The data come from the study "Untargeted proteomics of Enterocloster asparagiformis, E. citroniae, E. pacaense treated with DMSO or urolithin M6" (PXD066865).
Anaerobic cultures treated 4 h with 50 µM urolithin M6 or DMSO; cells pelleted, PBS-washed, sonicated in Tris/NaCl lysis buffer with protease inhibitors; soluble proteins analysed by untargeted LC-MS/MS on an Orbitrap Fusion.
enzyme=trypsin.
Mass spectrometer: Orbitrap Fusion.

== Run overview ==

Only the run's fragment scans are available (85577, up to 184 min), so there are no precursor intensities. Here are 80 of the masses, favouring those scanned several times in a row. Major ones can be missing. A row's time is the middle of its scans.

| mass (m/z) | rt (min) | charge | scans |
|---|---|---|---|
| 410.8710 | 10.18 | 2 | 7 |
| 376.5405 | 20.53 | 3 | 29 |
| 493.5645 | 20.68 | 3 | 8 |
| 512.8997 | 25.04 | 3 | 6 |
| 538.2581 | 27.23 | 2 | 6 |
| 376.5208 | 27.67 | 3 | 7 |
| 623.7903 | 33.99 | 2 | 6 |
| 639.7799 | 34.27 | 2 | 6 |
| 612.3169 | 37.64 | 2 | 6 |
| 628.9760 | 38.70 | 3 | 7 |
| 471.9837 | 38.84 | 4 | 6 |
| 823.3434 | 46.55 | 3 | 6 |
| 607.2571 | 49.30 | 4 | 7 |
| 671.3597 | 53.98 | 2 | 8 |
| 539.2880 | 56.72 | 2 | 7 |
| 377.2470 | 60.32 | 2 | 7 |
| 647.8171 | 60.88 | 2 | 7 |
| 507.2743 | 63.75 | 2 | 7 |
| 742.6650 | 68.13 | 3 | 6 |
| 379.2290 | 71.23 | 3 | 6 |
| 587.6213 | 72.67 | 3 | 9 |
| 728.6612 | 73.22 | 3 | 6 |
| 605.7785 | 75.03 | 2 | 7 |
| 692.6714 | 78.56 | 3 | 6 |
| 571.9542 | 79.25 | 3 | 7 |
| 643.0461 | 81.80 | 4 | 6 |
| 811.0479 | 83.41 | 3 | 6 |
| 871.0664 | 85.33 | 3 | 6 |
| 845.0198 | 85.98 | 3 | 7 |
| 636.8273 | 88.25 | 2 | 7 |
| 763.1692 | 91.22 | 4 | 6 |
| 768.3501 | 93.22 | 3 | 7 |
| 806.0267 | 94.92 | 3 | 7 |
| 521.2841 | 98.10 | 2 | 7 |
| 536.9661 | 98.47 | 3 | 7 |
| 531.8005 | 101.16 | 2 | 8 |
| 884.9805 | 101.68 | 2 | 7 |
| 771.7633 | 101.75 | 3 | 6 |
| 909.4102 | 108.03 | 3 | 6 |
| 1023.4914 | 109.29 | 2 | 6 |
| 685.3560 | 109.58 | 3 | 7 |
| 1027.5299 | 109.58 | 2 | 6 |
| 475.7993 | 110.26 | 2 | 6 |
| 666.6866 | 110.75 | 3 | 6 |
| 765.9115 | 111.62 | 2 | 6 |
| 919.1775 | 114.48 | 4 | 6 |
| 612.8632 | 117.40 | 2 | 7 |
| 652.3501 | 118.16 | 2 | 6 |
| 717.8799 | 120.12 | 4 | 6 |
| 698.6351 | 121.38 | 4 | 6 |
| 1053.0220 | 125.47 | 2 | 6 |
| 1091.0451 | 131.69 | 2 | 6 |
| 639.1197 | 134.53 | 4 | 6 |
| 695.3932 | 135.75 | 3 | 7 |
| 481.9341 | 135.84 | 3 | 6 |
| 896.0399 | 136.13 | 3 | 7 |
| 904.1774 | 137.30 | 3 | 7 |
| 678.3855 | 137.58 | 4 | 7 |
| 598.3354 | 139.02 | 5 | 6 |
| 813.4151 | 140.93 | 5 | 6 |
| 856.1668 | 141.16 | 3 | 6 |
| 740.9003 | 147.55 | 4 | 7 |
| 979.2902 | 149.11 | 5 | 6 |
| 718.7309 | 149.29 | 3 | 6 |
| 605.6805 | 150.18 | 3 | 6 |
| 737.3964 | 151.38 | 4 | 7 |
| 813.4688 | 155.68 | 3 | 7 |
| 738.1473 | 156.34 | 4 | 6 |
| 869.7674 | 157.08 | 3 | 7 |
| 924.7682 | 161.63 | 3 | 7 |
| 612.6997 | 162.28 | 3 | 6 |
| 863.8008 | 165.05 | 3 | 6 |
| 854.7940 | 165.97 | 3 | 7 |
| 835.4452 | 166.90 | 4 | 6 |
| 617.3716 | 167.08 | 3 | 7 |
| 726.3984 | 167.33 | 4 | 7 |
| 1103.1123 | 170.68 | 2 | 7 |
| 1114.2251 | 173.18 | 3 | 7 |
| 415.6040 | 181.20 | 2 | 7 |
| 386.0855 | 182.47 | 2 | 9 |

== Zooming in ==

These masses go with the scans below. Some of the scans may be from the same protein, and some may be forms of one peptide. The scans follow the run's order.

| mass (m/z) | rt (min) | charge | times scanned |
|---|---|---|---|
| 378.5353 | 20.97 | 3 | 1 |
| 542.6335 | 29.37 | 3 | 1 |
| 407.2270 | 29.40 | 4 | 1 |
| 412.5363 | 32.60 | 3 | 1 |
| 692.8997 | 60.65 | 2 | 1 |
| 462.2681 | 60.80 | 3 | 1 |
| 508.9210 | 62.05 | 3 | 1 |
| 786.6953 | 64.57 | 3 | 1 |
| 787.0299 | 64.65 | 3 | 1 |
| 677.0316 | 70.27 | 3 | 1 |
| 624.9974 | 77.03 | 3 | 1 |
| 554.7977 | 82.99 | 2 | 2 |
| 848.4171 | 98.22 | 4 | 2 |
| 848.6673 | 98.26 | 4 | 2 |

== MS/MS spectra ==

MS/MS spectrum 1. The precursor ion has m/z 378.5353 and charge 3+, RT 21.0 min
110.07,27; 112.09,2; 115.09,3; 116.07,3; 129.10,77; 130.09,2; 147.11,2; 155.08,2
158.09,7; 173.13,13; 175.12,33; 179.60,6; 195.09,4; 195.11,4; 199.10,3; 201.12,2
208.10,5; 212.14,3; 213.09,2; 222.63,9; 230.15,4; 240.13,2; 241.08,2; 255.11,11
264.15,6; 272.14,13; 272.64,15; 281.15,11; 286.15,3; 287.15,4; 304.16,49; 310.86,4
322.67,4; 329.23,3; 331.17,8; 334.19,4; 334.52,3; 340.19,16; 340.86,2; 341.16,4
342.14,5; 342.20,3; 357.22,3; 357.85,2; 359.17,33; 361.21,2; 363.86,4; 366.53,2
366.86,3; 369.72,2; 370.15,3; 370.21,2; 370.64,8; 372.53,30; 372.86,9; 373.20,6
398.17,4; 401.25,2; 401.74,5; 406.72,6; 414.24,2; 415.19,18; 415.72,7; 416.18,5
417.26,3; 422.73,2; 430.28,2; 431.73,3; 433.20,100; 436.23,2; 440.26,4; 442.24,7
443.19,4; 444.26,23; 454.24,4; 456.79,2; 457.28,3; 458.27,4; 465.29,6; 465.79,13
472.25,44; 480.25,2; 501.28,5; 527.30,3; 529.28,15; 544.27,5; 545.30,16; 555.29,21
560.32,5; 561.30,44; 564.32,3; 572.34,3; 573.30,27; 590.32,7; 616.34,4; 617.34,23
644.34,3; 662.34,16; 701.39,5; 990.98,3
Identified fragments: 175.12 y1 +R, 304.16 y2 +E, 433.20 y3 +E, 561.30 y4 +K, 281.15 y4²⁺, 662.34 y5 +T, 431.73 y7²⁺ +SL, 340.19 y8³⁺ +R, 272.14 b2 +DR, 359.17 b3 +S, 472.25 b4 +L, 573.30 b5 +T, 287.15 b5²⁺, 701.39 b6 +K, 415.72 b7²⁺ +E, 480.25 b8²⁺ +E, 158.09 y1-NH3, 286.15 y2-H2O, 415.19 y3-H2O, 416.18 y3-NH3, 208.10 y3-H2O²⁺, 544.27 y4-NH3, 272.64 y4-NH3²⁺, 644.34 y5-H2O, 322.67 y5-H2O²⁺, 422.73 y7-H2O²⁺, 501.28 y8-NH3²⁺, 255.11 b2-NH3, 341.16 b3-H2O, 342.14 b3-NH3, 454.24 b4-H2O, 555.29 b5-H2O, 342.20 b6-H2O²⁺, 406.72 b7-H2O²⁺, 331.17 a3, 444.26 a4, 545.30 a5, 372.53 precursor-H2O³⁺, 372.86 precursor-NH3³⁺, 173.13 internal-SL-CO, 201.12 internal-SL, 212.14 internal-TK-H2O, 230.15 internal-TK, 357.22 internal-RSL, 458.27 internal-RSLT, 112.09 immonium R-NH3
Peptide: DRSLTKEER (very high)
Protein: Galactoside ABC transporter permease (WMQ36_28045, A0ABV1DEL7, Enterocloster hominis)

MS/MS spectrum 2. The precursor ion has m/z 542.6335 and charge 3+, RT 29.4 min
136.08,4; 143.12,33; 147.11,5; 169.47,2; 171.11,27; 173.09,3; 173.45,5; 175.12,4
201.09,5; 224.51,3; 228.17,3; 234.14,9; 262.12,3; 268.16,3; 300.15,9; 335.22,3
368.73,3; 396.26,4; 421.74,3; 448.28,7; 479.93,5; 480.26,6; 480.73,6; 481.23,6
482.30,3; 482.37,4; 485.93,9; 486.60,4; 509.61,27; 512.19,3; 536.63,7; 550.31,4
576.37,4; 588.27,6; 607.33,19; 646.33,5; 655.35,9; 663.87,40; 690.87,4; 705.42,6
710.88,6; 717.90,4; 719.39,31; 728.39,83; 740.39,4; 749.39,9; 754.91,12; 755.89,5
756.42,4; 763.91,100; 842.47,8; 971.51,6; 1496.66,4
Identified fragments: 147.11 y1 +K, 234.14 y2 +S, 448.28 y4 +TL, 576.37 y5 +K, 705.42 y6 +E, 842.47 y7 +H, 421.74 y7²⁺, 971.51 y8 +E, 550.31 y9²⁺ +K, 607.33 y10²⁺ +N, 663.87 y11²⁺ +L, 728.39 y12²⁺ +E, 485.93 y12³⁺, 763.91 y13²⁺ +A, 509.61 y13³⁺, 171.11 b2 +VA, 300.15 b3 +E, 740.39 b13²⁺, 719.39 y12-H2O²⁺, 754.91 y13-H2O²⁺, 143.12 a2, 536.63 precursor-H2O³⁺, 173.09 internal-AE-CO, 201.09 internal-AE
Peptide: VAELNKEHEKTLSK (very high)
Protein: Galactoside ABC transporter permease (WMQ36_28045, A0ABV1DEL7, Enterocloster hominis)

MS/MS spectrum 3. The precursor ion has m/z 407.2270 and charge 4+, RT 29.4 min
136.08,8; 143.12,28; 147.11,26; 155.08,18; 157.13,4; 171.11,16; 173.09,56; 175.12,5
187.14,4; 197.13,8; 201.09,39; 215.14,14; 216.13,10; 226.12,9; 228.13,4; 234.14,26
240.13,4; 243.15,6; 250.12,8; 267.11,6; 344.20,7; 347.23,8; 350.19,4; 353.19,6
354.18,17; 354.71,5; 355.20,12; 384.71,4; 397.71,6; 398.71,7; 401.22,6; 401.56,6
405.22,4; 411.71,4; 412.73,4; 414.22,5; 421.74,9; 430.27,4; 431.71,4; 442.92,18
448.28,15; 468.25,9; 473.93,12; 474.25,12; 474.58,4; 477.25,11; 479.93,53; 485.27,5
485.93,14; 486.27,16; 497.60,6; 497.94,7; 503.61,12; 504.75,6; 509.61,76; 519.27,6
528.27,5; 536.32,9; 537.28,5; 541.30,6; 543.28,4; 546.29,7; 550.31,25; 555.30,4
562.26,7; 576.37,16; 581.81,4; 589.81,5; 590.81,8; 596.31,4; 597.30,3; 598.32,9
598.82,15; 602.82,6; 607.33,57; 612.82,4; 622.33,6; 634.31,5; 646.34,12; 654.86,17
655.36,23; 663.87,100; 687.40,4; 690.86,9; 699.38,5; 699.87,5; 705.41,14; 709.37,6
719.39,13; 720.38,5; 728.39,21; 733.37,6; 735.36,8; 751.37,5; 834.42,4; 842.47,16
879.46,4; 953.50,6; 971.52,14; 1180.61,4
The same neutral mass as scan 2, at another charge and at about the same time. The peaks in common include that scan's y7²⁺, y8, y9²⁺, y10²⁺, y11²⁺, y12²⁺, y12³⁺ and y13³⁺.
Identified fragments: 147.11 y1 +K, 234.14 y2 +S, 347.23 y3 +L, 448.28 y4 +T, 576.37 y5 +K, 705.41 y6 +E, 842.47 y7 +H, 421.74 y7²⁺, 971.52 y8 +E, 486.27 y8²⁺, 550.31 y9²⁺ +K, 607.33 y10²⁺ +N, 405.22 y10³⁺, 663.87 y11²⁺ +L, 442.92 y11³⁺, 728.39 y12²⁺ +E, 485.93 y12³⁺, 509.61 y13³⁺ +A, 171.11 b2 +VA, 589.81 b10²⁺, 216.13 y2-H2O, 430.27 y4-H2O, 687.40 y6-H2O, 344.20 y6-H2O²⁺, 412.73 y7-H2O²⁺, 953.50 y8-H2O, 477.25 y8-H2O²⁺, 541.30 y9-H2O²⁺, 598.32 y10-H2O²⁺, 598.82 y10-NH3²⁺, 654.86 y11-H2O²⁺, 655.36 y11-NH3²⁺, 719.39 y12-H2O²⁺, 143.12 a2, 173.09 internal-AE-CO, 187.14 internal-TL-CO, 197.13 internal-TL-H2O, 201.09 internal-AE, 215.14 internal-TL, 228.13 internal-LN, 243.15 internal-NK, 267.11 internal-EH, 485.27 internal-ELNK
Peptide: VAELNKEHEKTLSK (very high)
Protein: Galactoside ABC transporter permease (WMQ36_28045, A0ABV1DEL7, Enterocloster hominis)

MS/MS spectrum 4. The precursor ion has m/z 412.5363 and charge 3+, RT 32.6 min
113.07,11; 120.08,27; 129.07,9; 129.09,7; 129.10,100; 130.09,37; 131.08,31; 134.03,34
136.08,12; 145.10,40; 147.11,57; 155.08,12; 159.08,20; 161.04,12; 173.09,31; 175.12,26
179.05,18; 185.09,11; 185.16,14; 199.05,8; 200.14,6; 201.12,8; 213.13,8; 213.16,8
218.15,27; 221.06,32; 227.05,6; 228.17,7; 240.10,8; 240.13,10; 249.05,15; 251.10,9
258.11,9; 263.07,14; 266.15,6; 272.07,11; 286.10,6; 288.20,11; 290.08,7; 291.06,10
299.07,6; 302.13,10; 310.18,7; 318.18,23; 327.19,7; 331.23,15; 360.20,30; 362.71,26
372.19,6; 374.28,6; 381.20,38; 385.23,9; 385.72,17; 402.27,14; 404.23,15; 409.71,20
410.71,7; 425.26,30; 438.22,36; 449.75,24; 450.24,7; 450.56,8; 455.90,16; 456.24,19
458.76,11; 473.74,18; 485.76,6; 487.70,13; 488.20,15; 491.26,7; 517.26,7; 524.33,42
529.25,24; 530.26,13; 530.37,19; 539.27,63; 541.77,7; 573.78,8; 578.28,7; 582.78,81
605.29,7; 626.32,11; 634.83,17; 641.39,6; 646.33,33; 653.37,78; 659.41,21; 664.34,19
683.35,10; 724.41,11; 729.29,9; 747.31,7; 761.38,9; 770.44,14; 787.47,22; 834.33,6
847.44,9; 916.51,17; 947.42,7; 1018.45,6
Identified fragments: 147.11 y1 +K, 218.15 y2 +A, 331.23 y3 +L, 402.27 y4 +A, 530.37 y5 +K, 659.41 y6 +E, 787.47 y7 +Q, 916.51 y8 +E, 458.76 y8²⁺, 539.27 y9²⁺ +C[+58.0055], 582.78 y10²⁺ +S, 159.08 b2 +AS, 834.33 b7, 1018.45 b9 +AL, 129.10 y1-H2O, 130.09 y1-NH3, 200.14 y2-H2O, 201.12 y2-NH3, 641.39 y6-H2O, 770.44 y7-NH3, 385.23 y7-H2O²⁺, 385.72 y7-NH3²⁺, 449.75 y8-H2O²⁺, 450.24 y8-NH3²⁺, 530.26 y9-H2O²⁺, 573.78 y10-H2O²⁺, 131.08 a2
Peptide: ASC[+58.0055]EQEKALAK (high)
Protein: Galactoside ABC transporter permease (WMQ36_28045, A0ABV1DEL7, Enterocloster hominis)

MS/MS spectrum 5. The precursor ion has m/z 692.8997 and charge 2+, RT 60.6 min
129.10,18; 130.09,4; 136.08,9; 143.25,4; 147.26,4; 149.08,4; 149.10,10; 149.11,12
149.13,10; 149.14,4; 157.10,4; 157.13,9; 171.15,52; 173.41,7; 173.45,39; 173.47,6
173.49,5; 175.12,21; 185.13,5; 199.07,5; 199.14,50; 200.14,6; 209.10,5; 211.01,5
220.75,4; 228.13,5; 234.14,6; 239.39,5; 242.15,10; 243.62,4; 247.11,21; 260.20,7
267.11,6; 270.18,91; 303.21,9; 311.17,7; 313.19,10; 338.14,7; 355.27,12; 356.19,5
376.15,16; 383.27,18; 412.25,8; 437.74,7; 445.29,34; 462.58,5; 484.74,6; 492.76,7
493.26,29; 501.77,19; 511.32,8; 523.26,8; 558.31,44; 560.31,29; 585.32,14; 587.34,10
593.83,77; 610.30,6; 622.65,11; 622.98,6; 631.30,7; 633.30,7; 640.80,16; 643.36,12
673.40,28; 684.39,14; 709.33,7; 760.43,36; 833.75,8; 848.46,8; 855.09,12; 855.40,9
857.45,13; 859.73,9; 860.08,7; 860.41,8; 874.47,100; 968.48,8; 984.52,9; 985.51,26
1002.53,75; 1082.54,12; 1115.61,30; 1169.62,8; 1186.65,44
Identified fragments: 175.12 y1 +R, 303.21 y2 +K, 445.29 y4 +AA, 560.31 y5 +D, 673.40 y6 +I, 760.43 y7 +S, 874.47 y8 +N, 437.74 y8²⁺, 1002.53 y9 +Q, 501.77 y9²⁺, 1115.61 y10 +L, 558.31 y10²⁺, 1186.65 y11 +A, 593.83 y11²⁺, 643.36 y12²⁺ +V, 199.14 b2 +VV, 270.18 b3 +A, 383.27 b4 +L, 511.32 b5 +Q, 857.45 y8-NH3, 984.52 y9-H2O, 985.51 y9-NH3, 492.76 y9-H2O²⁺, 493.26 y9-NH3²⁺, 1169.62 y11-NH3, 585.32 y11-NH3²⁺, 171.15 a2, 355.27 a4, 684.39 precursor-NH3²⁺, 157.13 internal-AL-CO, 185.13 internal-AL, 200.14 internal-AK, 242.15 internal-LQ, 313.19 internal-ALQ, 356.19 internal-LQN, 412.25 internal-VALQ
Peptide: VVALQNSIDAAKR (very high)
Protein: Galactoside ABC transporter permease (WMQ36_28045, A0ABV1DEL7, Enterocloster hominis)

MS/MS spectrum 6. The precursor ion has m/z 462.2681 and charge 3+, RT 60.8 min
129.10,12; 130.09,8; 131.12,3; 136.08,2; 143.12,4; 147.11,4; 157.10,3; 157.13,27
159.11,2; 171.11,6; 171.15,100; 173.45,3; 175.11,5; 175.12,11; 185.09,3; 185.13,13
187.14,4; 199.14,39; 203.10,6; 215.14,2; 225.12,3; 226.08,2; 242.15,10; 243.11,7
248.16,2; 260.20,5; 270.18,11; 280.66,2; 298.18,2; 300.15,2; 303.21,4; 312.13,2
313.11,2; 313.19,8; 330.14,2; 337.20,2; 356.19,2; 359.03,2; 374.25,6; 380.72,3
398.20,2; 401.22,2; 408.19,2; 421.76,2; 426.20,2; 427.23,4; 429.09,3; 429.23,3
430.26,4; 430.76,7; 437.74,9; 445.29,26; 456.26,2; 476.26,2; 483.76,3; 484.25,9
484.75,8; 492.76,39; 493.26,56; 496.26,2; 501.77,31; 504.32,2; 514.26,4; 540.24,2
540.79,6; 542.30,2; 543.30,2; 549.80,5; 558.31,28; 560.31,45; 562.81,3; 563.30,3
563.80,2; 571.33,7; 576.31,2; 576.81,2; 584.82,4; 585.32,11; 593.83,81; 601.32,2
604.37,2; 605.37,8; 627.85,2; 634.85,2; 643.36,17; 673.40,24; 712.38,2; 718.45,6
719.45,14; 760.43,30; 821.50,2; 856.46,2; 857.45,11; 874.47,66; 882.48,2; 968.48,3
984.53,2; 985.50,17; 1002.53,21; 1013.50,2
Same neutral mass as scan 5, at another charge and at about the same time. The peaks in common include that scan's y7, y8, y8²⁺, y9, y9²⁺, y10²⁺, y11²⁺ and y12²⁺.
Identified fragments: 175.12 y1 +R, 303.21 y2 +K, 374.25 y3 +A, 445.29 y4 +A, 560.31 y5 +D, 280.66 y5²⁺, 673.40 y6 +I, 337.20 y6²⁺, 760.43 y7 +S, 380.72 y7²⁺, 874.47 y8 +N, 437.74 y8²⁺, 1002.53 y9 +Q, 501.77 y9²⁺, 558.31 y10²⁺ +L, 593.83 y11²⁺ +A, 643.36 y12²⁺ +V, 199.14 b2 +VV, 270.18 b3 +A, 542.30 y5-H2O, 856.46 y8-H2O, 857.45 y8-NH3, 429.23 y8-NH3²⁺, 984.53 y9-H2O, 985.50 y9-NH3, 492.76 y9-H2O²⁺, 493.26 y9-NH3²⁺, 549.80 y10-NH3²⁺, 584.82 y11-H2O²⁺, 585.32 y11-NH3²⁺, 634.85 y12-NH3²⁺, 171.15 a2, 143.12 internal-VA-CO, 157.13 internal-AL-CO, 171.11 internal-VA, 185.13 internal-AL, 242.15 internal-LQ, 243.11 internal-QN, 300.15 internal-IDA, 312.13 internal-QNS-H2O, 313.19 internal-ALQ, 330.14 internal-QNS, 356.19 internal-LQN, 427.23 internal-ALQN
Peptide: VVALQNSIDAAKR (very high)
Protein: Galactoside ABC transporter permease (WMQ36_28045, A0ABV1DEL7, Enterocloster hominis)

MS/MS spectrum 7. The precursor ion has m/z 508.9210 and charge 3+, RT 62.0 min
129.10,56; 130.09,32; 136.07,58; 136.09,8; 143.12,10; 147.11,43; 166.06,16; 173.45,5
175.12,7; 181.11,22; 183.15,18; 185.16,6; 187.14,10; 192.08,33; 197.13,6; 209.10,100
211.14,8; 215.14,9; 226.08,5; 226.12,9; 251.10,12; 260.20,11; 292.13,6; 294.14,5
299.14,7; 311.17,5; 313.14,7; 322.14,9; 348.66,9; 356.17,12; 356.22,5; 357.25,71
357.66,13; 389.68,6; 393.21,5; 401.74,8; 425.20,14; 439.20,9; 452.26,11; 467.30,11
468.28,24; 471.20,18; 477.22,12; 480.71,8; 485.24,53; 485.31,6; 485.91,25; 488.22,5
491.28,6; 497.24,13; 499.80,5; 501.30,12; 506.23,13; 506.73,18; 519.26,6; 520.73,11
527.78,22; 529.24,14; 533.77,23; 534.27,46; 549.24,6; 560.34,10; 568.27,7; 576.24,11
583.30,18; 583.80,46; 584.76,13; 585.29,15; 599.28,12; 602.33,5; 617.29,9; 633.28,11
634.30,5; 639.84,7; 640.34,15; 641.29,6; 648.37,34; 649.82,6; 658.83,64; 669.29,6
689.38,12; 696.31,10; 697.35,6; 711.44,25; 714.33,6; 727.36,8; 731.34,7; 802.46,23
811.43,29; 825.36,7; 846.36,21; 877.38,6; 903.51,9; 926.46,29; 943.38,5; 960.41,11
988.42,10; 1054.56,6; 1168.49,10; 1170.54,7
Identified fragments: 147.11 y1 +K, 260.20 y2 +L, 357.25 y3 +P, 485.31 y4 +Q, 648.37 y5 +Y, 811.43 y6 +Y, 926.46 y7 +D, 1054.56 y8 +K, 527.78 y8²⁺, 585.29 y9²⁺ +D, 658.83 y10²⁺ +F, 727.36 y11²⁺ +H, 485.24 y11³⁺, 209.10 b2 +AH, 356.17 b3 +F, 471.20 b4 +D, 599.28 b5 +K, 714.33 b6 +D, 357.66 b6²⁺, 877.38 b7 +Y, 439.20 b7²⁺, 520.73 b8²⁺ +Y, 1168.49 b9 +Q, 584.76 b9²⁺, 633.28 b10²⁺ +P, 129.10 y1-H2O, 130.09 y1-NH3, 467.30 y4-H2O, 468.28 y4-NH3, 519.26 y8-NH3²⁺, 649.82 y10-H2O²⁺, 696.31 b6-H2O, 348.66 b6-H2O²⁺, 576.24 b9-NH3²⁺, 181.11 a2, 183.15 internal-PL-CO, 211.14 internal-PL, 226.12 internal-QP, 292.13 internal-YQ, 506.23 internal-FDKD, 136.07 immonium Y
Peptide: AHFDKDYYQPLK (very high)
Protein: Galactoside ABC transporter permease (WMQ36_28045, A0ABV1DEL7, Enterocloster hominis)

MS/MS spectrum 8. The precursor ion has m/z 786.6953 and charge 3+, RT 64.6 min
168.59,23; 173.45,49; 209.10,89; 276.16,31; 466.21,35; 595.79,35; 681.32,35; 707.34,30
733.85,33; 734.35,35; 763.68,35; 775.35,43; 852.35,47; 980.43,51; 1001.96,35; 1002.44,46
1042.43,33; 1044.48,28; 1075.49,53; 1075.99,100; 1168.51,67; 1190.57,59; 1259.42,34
Compared with scan 7, the neutral mass is about 833.32 Da heavier. Recurring here: that scan's b2 and b9. Moved by the same mass, divided by the ion's charge: scan 7's y1 to 980.43 (y8 here), y3 to 1190.57 (y10 here), y9²⁺ to 1001.96 (y16²⁺ here), y10²⁺ to 1075.49 (y17²⁺ here).
Identified fragments: 852.35 y7, 980.43 y8 +K, 1190.57 y10 +PL, 595.79 y10²⁺, 1001.96 y16²⁺, 1075.49 y17²⁺ +F, 209.10 b2 +AH, 1168.51 b9, 1075.99 y17²⁺ 13C
Peptide: AHFDKDYYQPLKASC[+58.0055]EQEK (high)
Protein: Galactoside ABC transporter permease (WMQ36_28045, A0ABV1DEL7, Enterocloster hominis)

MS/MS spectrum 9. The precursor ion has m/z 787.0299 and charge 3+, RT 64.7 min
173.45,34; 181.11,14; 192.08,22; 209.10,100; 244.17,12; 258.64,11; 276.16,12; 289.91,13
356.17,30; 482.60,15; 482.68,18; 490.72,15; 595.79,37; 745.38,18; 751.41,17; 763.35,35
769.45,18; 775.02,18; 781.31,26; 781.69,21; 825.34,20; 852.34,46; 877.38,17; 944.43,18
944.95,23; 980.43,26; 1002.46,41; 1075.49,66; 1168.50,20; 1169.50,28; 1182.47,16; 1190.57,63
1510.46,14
Identified fragments: 276.16 y2 +EK, 852.34 y7, 980.43 y8 +K, 490.72 y8²⁺, 1190.57 y10 +PL, 595.79 y10²⁺, 944.43 y15²⁺, 1075.49 y17²⁺ +FD, 209.10 b2 +AH, 356.17 b3 +F, 877.38 b7, 1168.50 b9 +YQ, 181.11 a2, 1169.50 b9 13C
Peptide: AHFDKDYYQPLKASC[+58.0055]EQEK with an M+1 precursor (high)
Protein: Galactoside ABC transporter permease (WMQ36_28045, A0ABV1DEL7, Enterocloster hominis)

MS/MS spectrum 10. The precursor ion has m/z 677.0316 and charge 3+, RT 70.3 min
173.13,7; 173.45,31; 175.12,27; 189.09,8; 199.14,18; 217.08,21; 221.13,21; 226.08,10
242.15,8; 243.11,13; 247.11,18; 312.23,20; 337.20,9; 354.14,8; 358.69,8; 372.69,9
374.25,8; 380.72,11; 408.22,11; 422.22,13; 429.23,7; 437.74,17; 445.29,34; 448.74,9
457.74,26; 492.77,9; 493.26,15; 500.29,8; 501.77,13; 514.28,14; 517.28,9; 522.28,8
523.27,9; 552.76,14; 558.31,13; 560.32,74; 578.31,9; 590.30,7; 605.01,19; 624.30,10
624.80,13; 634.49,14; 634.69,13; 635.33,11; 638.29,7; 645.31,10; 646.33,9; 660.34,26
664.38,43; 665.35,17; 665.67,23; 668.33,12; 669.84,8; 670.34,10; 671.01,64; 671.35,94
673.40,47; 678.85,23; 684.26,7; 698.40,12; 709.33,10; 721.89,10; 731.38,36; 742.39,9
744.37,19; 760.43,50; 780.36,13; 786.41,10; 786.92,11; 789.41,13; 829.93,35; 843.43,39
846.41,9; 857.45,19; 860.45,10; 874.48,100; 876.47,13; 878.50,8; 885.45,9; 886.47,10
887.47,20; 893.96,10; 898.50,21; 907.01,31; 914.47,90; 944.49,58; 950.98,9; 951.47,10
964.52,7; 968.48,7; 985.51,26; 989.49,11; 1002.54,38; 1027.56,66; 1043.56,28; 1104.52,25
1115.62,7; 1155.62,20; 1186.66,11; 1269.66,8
Against scan 5, this peptide measures about 644.29 Da heavier. The peaks in common include that scan's y7, y8, y8²⁺, y9, y9²⁺, y10, y10²⁺ and y11. Moved by the same mass: scan 5's b2 to 843.43 (b8 here), b3 to 914.47 (b9 here), b4 to 1027.56 (b10 here), b5 to 1155.62 (b11 here).
Identified fragments: 175.12 y1 +R, 374.25 y3 +AK, 445.29 y4 +A, 560.32 y5 +D, 673.40 y6 +I, 337.20 y6²⁺, 760.43 y7 +S, 380.72 y7²⁺, 874.48 y8 +N, 437.74 y8²⁺, 1002.54 y9 +Q, 501.77 y9²⁺, 1115.62 y10 +L, 558.31 y10²⁺, 1186.66 y11 +A, 878.50 y16²⁺, 907.01 y17²⁺ +G, 605.01 y17³⁺, 964.52 y18²⁺ +D, 217.08 b2 +TD, 744.37 b7, 372.69 b7²⁺, 843.43 b8 +V, 422.22 b8²⁺, 914.47 b9 +A, 457.74 b9²⁺, 1027.56 b10 +L, 514.28 b10²⁺, 1155.62 b11 +Q, 578.31 b11²⁺, 1269.66 b12 +N, 635.33 b12²⁺, 678.85 b13²⁺ +S, 857.45 y8-NH3, 429.23 y8-NH3²⁺, 985.51 y9-NH3, 492.77 y9-H2O²⁺, 493.26 y9-NH3²⁺, 898.50 y17-NH3²⁺, 448.74 b9-H2O²⁺, 669.84 b13-H2O²⁺, 670.34 b13-NH3²⁺, 189.09 a2, 199.14 internal-VV, 242.15 internal-LQ, 243.11 internal-QN
Peptide: TDGTNRVVALQNSIDAAKR (very high)
Protein: Galactoside ABC transporter permease (WMQ36_28045, A0ABV1DEL7, Enterocloster hominis)

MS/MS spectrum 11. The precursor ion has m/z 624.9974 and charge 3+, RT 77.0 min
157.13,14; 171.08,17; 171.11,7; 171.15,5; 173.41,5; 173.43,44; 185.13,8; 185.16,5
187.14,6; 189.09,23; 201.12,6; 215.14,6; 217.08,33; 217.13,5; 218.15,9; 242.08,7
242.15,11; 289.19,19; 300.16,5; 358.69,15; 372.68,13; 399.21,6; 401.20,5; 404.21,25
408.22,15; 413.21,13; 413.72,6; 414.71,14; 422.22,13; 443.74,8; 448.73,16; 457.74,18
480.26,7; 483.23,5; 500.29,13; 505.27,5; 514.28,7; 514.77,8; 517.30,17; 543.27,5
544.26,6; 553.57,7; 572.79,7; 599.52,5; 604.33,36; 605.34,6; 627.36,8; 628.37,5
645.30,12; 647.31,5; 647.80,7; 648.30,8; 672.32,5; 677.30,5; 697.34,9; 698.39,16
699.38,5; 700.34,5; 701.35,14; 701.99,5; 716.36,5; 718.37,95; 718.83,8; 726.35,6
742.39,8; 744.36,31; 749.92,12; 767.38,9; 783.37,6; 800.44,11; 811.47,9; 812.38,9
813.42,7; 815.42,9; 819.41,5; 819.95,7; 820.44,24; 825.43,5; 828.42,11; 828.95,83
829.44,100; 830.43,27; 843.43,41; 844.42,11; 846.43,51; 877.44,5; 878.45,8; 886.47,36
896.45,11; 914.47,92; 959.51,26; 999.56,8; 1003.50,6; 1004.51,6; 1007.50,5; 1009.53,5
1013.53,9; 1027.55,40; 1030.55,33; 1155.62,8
Against scan 10, this peptide measures about 156.10 Da lighter. Shared peaks include that scan's b7²⁺, b8, b8²⁺, b9, b9²⁺, b10, b10²⁺ and b11. Shifted by that mass: scan 10's y3 to 218.15 (y2 here), y4 to 289.19 (y3 here), y5 to 404.21 (y4 here), y6 to 517.30 (y5 here), y7 to 604.33 (y6 here).
Identified fragments: 218.15 y2 +AK, 289.19 y3 +A, 404.21 y4 +D, 517.30 y5 +I, 604.33 y6 +S, 718.37 y7 +N, 846.43 y8 +Q, 959.51 y9 +L, 480.26 y9²⁺, 1030.55 y10 +A, 749.92 y14²⁺, 800.44 y15²⁺ +T, 828.95 y16²⁺ +G, 886.47 y17²⁺ +D, 217.08 b2 +TD, 645.30 b6, 744.36 b7 +V, 372.68 b7²⁺, 843.43 b8 +V, 422.22 b8²⁺, 914.47 b9 +A, 457.74 b9²⁺, 1027.55 b10 +L, 514.28 b10²⁺, 1155.62 b11 +Q, 828.42 b16²⁺, 201.12 y2-NH3, 701.35 y7-NH3, 414.71 y8-H2O²⁺, 1013.53 y10-NH3, 819.95 y16-H2O²⁺, 820.44 y16-NH3²⁺, 726.35 b7-H2O, 825.43 b8-H2O, 413.21 b8-H2O²⁺, 896.45 b9-H2O, 448.73 b9-H2O²⁺, 1009.53 b10-H2O, 505.27 b10-H2O²⁺, 819.41 b16-H2O²⁺, 189.09 a2, 716.36 a7, 999.56 a10, 157.13 internal-AL-CO, 171.11 internal-VA, 185.13 internal-AL, 242.15 internal-LQ, 300.16 internal-IDA, 514.77 b10²⁺ 13C
Peptide: TDGTNRVVALQNSIDAAK (very high)
Protein: Galactoside ABC transporter permease (WMQ36_28045, A0ABV1DEL7, Enterocloster hominis)

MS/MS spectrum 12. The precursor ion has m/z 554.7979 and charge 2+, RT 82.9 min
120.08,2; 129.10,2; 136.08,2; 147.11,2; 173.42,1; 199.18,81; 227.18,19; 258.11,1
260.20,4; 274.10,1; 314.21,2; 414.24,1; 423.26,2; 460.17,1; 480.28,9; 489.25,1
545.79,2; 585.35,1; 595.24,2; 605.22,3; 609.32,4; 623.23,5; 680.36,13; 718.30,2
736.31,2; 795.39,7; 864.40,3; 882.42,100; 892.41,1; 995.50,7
Identified fragments: 147.11 y1 +K, 260.20 y2 +L, 423.26 y3 +Y, 480.28 y4 +G, 609.32 y5 +E, 680.36 y6 +A, 795.39 y7 +D, 882.42 y8 +S, 995.50 y9 +I, 227.18 b2 +LI, 314.21 b3 +S, 129.10 y1-H2O, 864.40 y8-H2O, 489.25 y9-H2O²⁺, 199.18 a2, 545.79 precursor-H2O²⁺, 258.11 internal-AEG, 274.10 internal-SDA, 136.08 immonium Y
Peptide: LISDAEGYLK (very high)
Protein: Galactoside ABC transporter permease (WMQ36_28045, A0ABV1DEL7, Enterocloster hominis)

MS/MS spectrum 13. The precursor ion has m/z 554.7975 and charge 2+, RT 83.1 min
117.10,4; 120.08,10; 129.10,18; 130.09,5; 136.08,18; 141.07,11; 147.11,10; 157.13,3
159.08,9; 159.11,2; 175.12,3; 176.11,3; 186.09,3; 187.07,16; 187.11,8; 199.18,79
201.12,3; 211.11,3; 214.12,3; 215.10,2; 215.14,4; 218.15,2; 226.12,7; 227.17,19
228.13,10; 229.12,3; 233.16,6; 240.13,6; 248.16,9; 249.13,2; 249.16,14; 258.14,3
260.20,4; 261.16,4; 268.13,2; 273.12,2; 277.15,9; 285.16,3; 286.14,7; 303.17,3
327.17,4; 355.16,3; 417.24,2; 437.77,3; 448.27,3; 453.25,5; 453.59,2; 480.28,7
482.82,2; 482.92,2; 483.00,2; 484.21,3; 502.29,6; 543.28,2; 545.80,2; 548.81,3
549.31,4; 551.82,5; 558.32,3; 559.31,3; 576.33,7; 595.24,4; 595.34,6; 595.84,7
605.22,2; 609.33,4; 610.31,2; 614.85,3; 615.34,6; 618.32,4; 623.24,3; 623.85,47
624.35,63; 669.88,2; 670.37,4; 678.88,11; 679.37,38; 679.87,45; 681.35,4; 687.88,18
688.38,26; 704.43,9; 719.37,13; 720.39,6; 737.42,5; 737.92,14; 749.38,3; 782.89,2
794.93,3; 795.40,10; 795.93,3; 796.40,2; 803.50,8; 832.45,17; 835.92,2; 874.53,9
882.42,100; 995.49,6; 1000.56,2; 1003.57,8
Same precursor as scan 12 and at about the same time. Shared peaks include that scan's b2, y1, y2, y4, y5, y8 and y9.
Identified fragments: 147.11 y1 +K, 260.20 y2 +L, 480.28 y4 +GY, 609.33 y5 +E, 882.42 y8 +SDA, 995.49 y9 +I, 227.17 b2 +LI, 129.10 y1-H2O, 130.09 y1-NH3, 199.18 a2, 545.80 precursor-H2O²⁺, 136.08 immonium Y
Peptide: LISDAEGYLK (very high)
Protein: Galactoside ABC transporter permease (WMQ36_28045, A0ABV1DEL7, Enterocloster hominis)
Probably co-isolated: ADVQGSVEAVKQSLTK (3+, m/z 553.97): 187.07 b2, 248.16 y2, 286.14 b3, 576.33 y5, 704.43 y6, 803.50 y7, 874.53 y8, 1003.57 y9

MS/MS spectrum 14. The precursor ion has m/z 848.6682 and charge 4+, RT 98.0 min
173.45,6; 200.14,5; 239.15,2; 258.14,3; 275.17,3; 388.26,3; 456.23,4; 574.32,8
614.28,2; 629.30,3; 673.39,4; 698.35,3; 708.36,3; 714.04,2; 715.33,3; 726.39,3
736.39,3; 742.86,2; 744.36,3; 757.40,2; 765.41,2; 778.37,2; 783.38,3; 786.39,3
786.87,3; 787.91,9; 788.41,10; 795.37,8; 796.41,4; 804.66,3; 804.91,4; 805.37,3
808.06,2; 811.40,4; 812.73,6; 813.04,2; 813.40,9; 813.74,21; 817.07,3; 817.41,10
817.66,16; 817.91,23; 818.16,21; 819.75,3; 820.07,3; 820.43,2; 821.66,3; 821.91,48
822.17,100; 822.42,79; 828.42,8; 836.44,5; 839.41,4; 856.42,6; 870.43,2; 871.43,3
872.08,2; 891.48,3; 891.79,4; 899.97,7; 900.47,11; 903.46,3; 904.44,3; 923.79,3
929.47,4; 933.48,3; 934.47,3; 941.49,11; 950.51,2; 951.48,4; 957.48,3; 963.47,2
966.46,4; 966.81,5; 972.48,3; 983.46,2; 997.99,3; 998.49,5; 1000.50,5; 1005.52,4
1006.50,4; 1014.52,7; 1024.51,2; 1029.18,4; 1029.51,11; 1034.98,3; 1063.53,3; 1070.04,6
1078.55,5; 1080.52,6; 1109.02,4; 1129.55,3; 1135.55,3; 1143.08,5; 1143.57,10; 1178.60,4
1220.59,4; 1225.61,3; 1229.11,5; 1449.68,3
Identified fragments: no assignments
Peptide: no confident match

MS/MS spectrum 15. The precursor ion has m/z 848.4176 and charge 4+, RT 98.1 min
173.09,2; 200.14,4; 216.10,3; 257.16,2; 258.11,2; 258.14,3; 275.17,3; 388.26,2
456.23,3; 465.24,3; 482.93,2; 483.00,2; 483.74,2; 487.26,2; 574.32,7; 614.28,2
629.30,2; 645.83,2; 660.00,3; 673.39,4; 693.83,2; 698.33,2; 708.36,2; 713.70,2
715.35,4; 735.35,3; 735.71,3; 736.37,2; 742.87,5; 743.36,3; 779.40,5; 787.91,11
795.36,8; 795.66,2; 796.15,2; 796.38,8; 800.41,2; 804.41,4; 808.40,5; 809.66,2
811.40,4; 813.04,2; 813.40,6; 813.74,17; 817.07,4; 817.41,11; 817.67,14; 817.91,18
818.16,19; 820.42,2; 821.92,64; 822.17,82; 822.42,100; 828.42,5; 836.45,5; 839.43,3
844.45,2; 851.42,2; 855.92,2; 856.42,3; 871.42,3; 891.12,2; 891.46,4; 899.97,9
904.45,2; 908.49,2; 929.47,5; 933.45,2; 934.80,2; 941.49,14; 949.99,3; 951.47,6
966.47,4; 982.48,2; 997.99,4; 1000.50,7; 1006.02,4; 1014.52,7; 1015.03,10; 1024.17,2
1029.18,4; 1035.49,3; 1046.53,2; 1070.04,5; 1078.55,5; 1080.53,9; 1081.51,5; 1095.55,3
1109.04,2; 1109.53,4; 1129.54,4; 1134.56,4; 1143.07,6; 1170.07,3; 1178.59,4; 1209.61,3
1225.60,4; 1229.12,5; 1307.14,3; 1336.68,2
Identified fragments: 275.17 y2 +QK, 388.26 y3 +I, 574.32 y5 +GE, 673.39 y6 +V, 836.45 y7 +Y, 951.47 y8 +D, 1080.53 y9 +E, 645.83 y11²⁺ +PI, 787.91 y13²⁺ +RQ, 844.45 y14²⁺ +L, 908.49 y15²⁺ +Q, 1046.53 y17²⁺ +EM[+15.9949], 257.16 y2-H2O, 258.14 y2-NH3, 933.45 y8-H2O, 779.40 y13-NH3²⁺, 899.97 y15-NH3²⁺, 1014.52 y17-CH4SO²⁺, 1015.03 y17-CH4SO²⁺ 13C
Peptide: [+42.0106]-AKGNNETLTAEQEM[+15.9949]QLRQPIEDYVGEIQK (high)
Protein: Galactoside ABC transporter permease (WMQ36_28045, A0ABV1DEL7, Enterocloster hominis)

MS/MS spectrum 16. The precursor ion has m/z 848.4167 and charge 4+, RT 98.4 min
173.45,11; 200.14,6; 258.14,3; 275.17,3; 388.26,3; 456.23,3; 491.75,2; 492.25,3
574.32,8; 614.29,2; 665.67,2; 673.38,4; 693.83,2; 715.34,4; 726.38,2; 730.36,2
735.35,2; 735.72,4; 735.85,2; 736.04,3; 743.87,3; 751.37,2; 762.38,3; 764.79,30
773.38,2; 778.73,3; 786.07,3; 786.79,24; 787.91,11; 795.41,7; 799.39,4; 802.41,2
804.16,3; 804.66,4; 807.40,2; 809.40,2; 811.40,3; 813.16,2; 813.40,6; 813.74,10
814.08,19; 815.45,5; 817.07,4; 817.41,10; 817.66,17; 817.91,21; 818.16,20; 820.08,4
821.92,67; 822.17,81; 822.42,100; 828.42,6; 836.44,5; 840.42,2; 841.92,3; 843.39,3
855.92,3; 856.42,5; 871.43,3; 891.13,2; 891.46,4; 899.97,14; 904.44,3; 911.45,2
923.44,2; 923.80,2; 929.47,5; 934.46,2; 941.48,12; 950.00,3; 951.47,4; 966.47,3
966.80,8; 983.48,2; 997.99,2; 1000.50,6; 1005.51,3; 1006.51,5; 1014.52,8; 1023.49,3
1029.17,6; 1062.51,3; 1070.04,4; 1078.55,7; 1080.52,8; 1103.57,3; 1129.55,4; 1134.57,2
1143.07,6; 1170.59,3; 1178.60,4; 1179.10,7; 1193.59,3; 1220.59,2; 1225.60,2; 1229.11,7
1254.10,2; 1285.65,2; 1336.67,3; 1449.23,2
Same precursor as scan 15 and at about the same time. Shared peaks include scan 15's y2, y3, y5, y6, y7, y8, y9 and y13²⁺.
Identified fragments: 275.17 y2 +QK, 388.26 y3 +I, 574.32 y5 +GE, 673.38 y6 +V, 836.44 y7 +Y, 951.47 y8 +D, 1080.52 y9 +E, 1193.59 y10 +I, 787.91 y13²⁺ +RQP, 807.40 y20³⁺, 1220.59 b21²⁺, 258.14 y2-NH3, 934.46 y8-NH3, 1062.51 y9-H2O, 899.97 y15-NH3²⁺
Peptide: [+42.0106]-AKGNNETLTAEQEM[+15.9949]QLRQPIEDYVGEIQK (high)
Protein: Galactoside ABC transporter permease (WMQ36_28045, A0ABV1DEL7, Enterocloster hominis)

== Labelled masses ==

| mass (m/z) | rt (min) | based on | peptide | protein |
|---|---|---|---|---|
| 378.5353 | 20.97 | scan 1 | DRSLTKEER | Galactoside ABC transporter permease (A0ABV1DEL7) |
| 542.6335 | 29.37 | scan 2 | VAELNKEHEKTLSK | Galactoside ABC transporter permease (A0ABV1DEL7) |
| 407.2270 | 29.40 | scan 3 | VAELNKEHEKTLSK | Galactoside ABC transporter permease (A0ABV1DEL7) |
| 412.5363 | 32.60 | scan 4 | ASC[+58.0055]EQEKALAK | Galactoside ABC transporter permease (A0ABV1DEL7) |
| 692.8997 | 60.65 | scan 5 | VVALQNSIDAAKR | Galactoside ABC transporter permease (A0ABV1DEL7) |
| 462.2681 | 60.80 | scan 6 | VVALQNSIDAAKR | Galactoside ABC transporter permease (A0ABV1DEL7) |
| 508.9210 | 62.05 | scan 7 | AHFDKDYYQPLK | Galactoside ABC transporter permease (A0ABV1DEL7) |
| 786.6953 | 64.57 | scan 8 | AHFDKDYYQPLKASC[+58.0055]EQEK | Galactoside ABC transporter permease (A0ABV1DEL7) |
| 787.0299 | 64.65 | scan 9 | AHFDKDYYQPLKASC[+58.0055]EQEK with an M+1 precursor | Galactoside ABC transporter permease (A0ABV1DEL7) |
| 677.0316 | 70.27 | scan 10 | TDGTNRVVALQNSIDAAKR | Galactoside ABC transporter permease (A0ABV1DEL7) |
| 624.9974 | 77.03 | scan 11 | TDGTNRVVALQNSIDAAK | Galactoside ABC transporter permease (A0ABV1DEL7) |
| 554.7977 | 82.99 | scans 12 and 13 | LISDAEGYLK | Galactoside ABC transporter permease (A0ABV1DEL7) |
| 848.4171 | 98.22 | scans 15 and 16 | [+42.0106]-AKGNNETLTAEQEM[+15.9949]QLRQPIEDYVGEIQK | Galactoside ABC transporter permease (A0ABV1DEL7) |
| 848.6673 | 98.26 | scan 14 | unlabelled | - |

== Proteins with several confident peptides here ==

- Scans 1, 2, 3, 4, 5, 6, 7, 8, 9, 10, 11, 12, 13, 15 and 16: 10 peptides of Galactoside ABC transporter permease (WMQ36_28045, A0ABV1DEL7, Enterocloster hominis). These scans cover residues 2-30, 37-64, 92-124 and 131-144 of its 551 residues.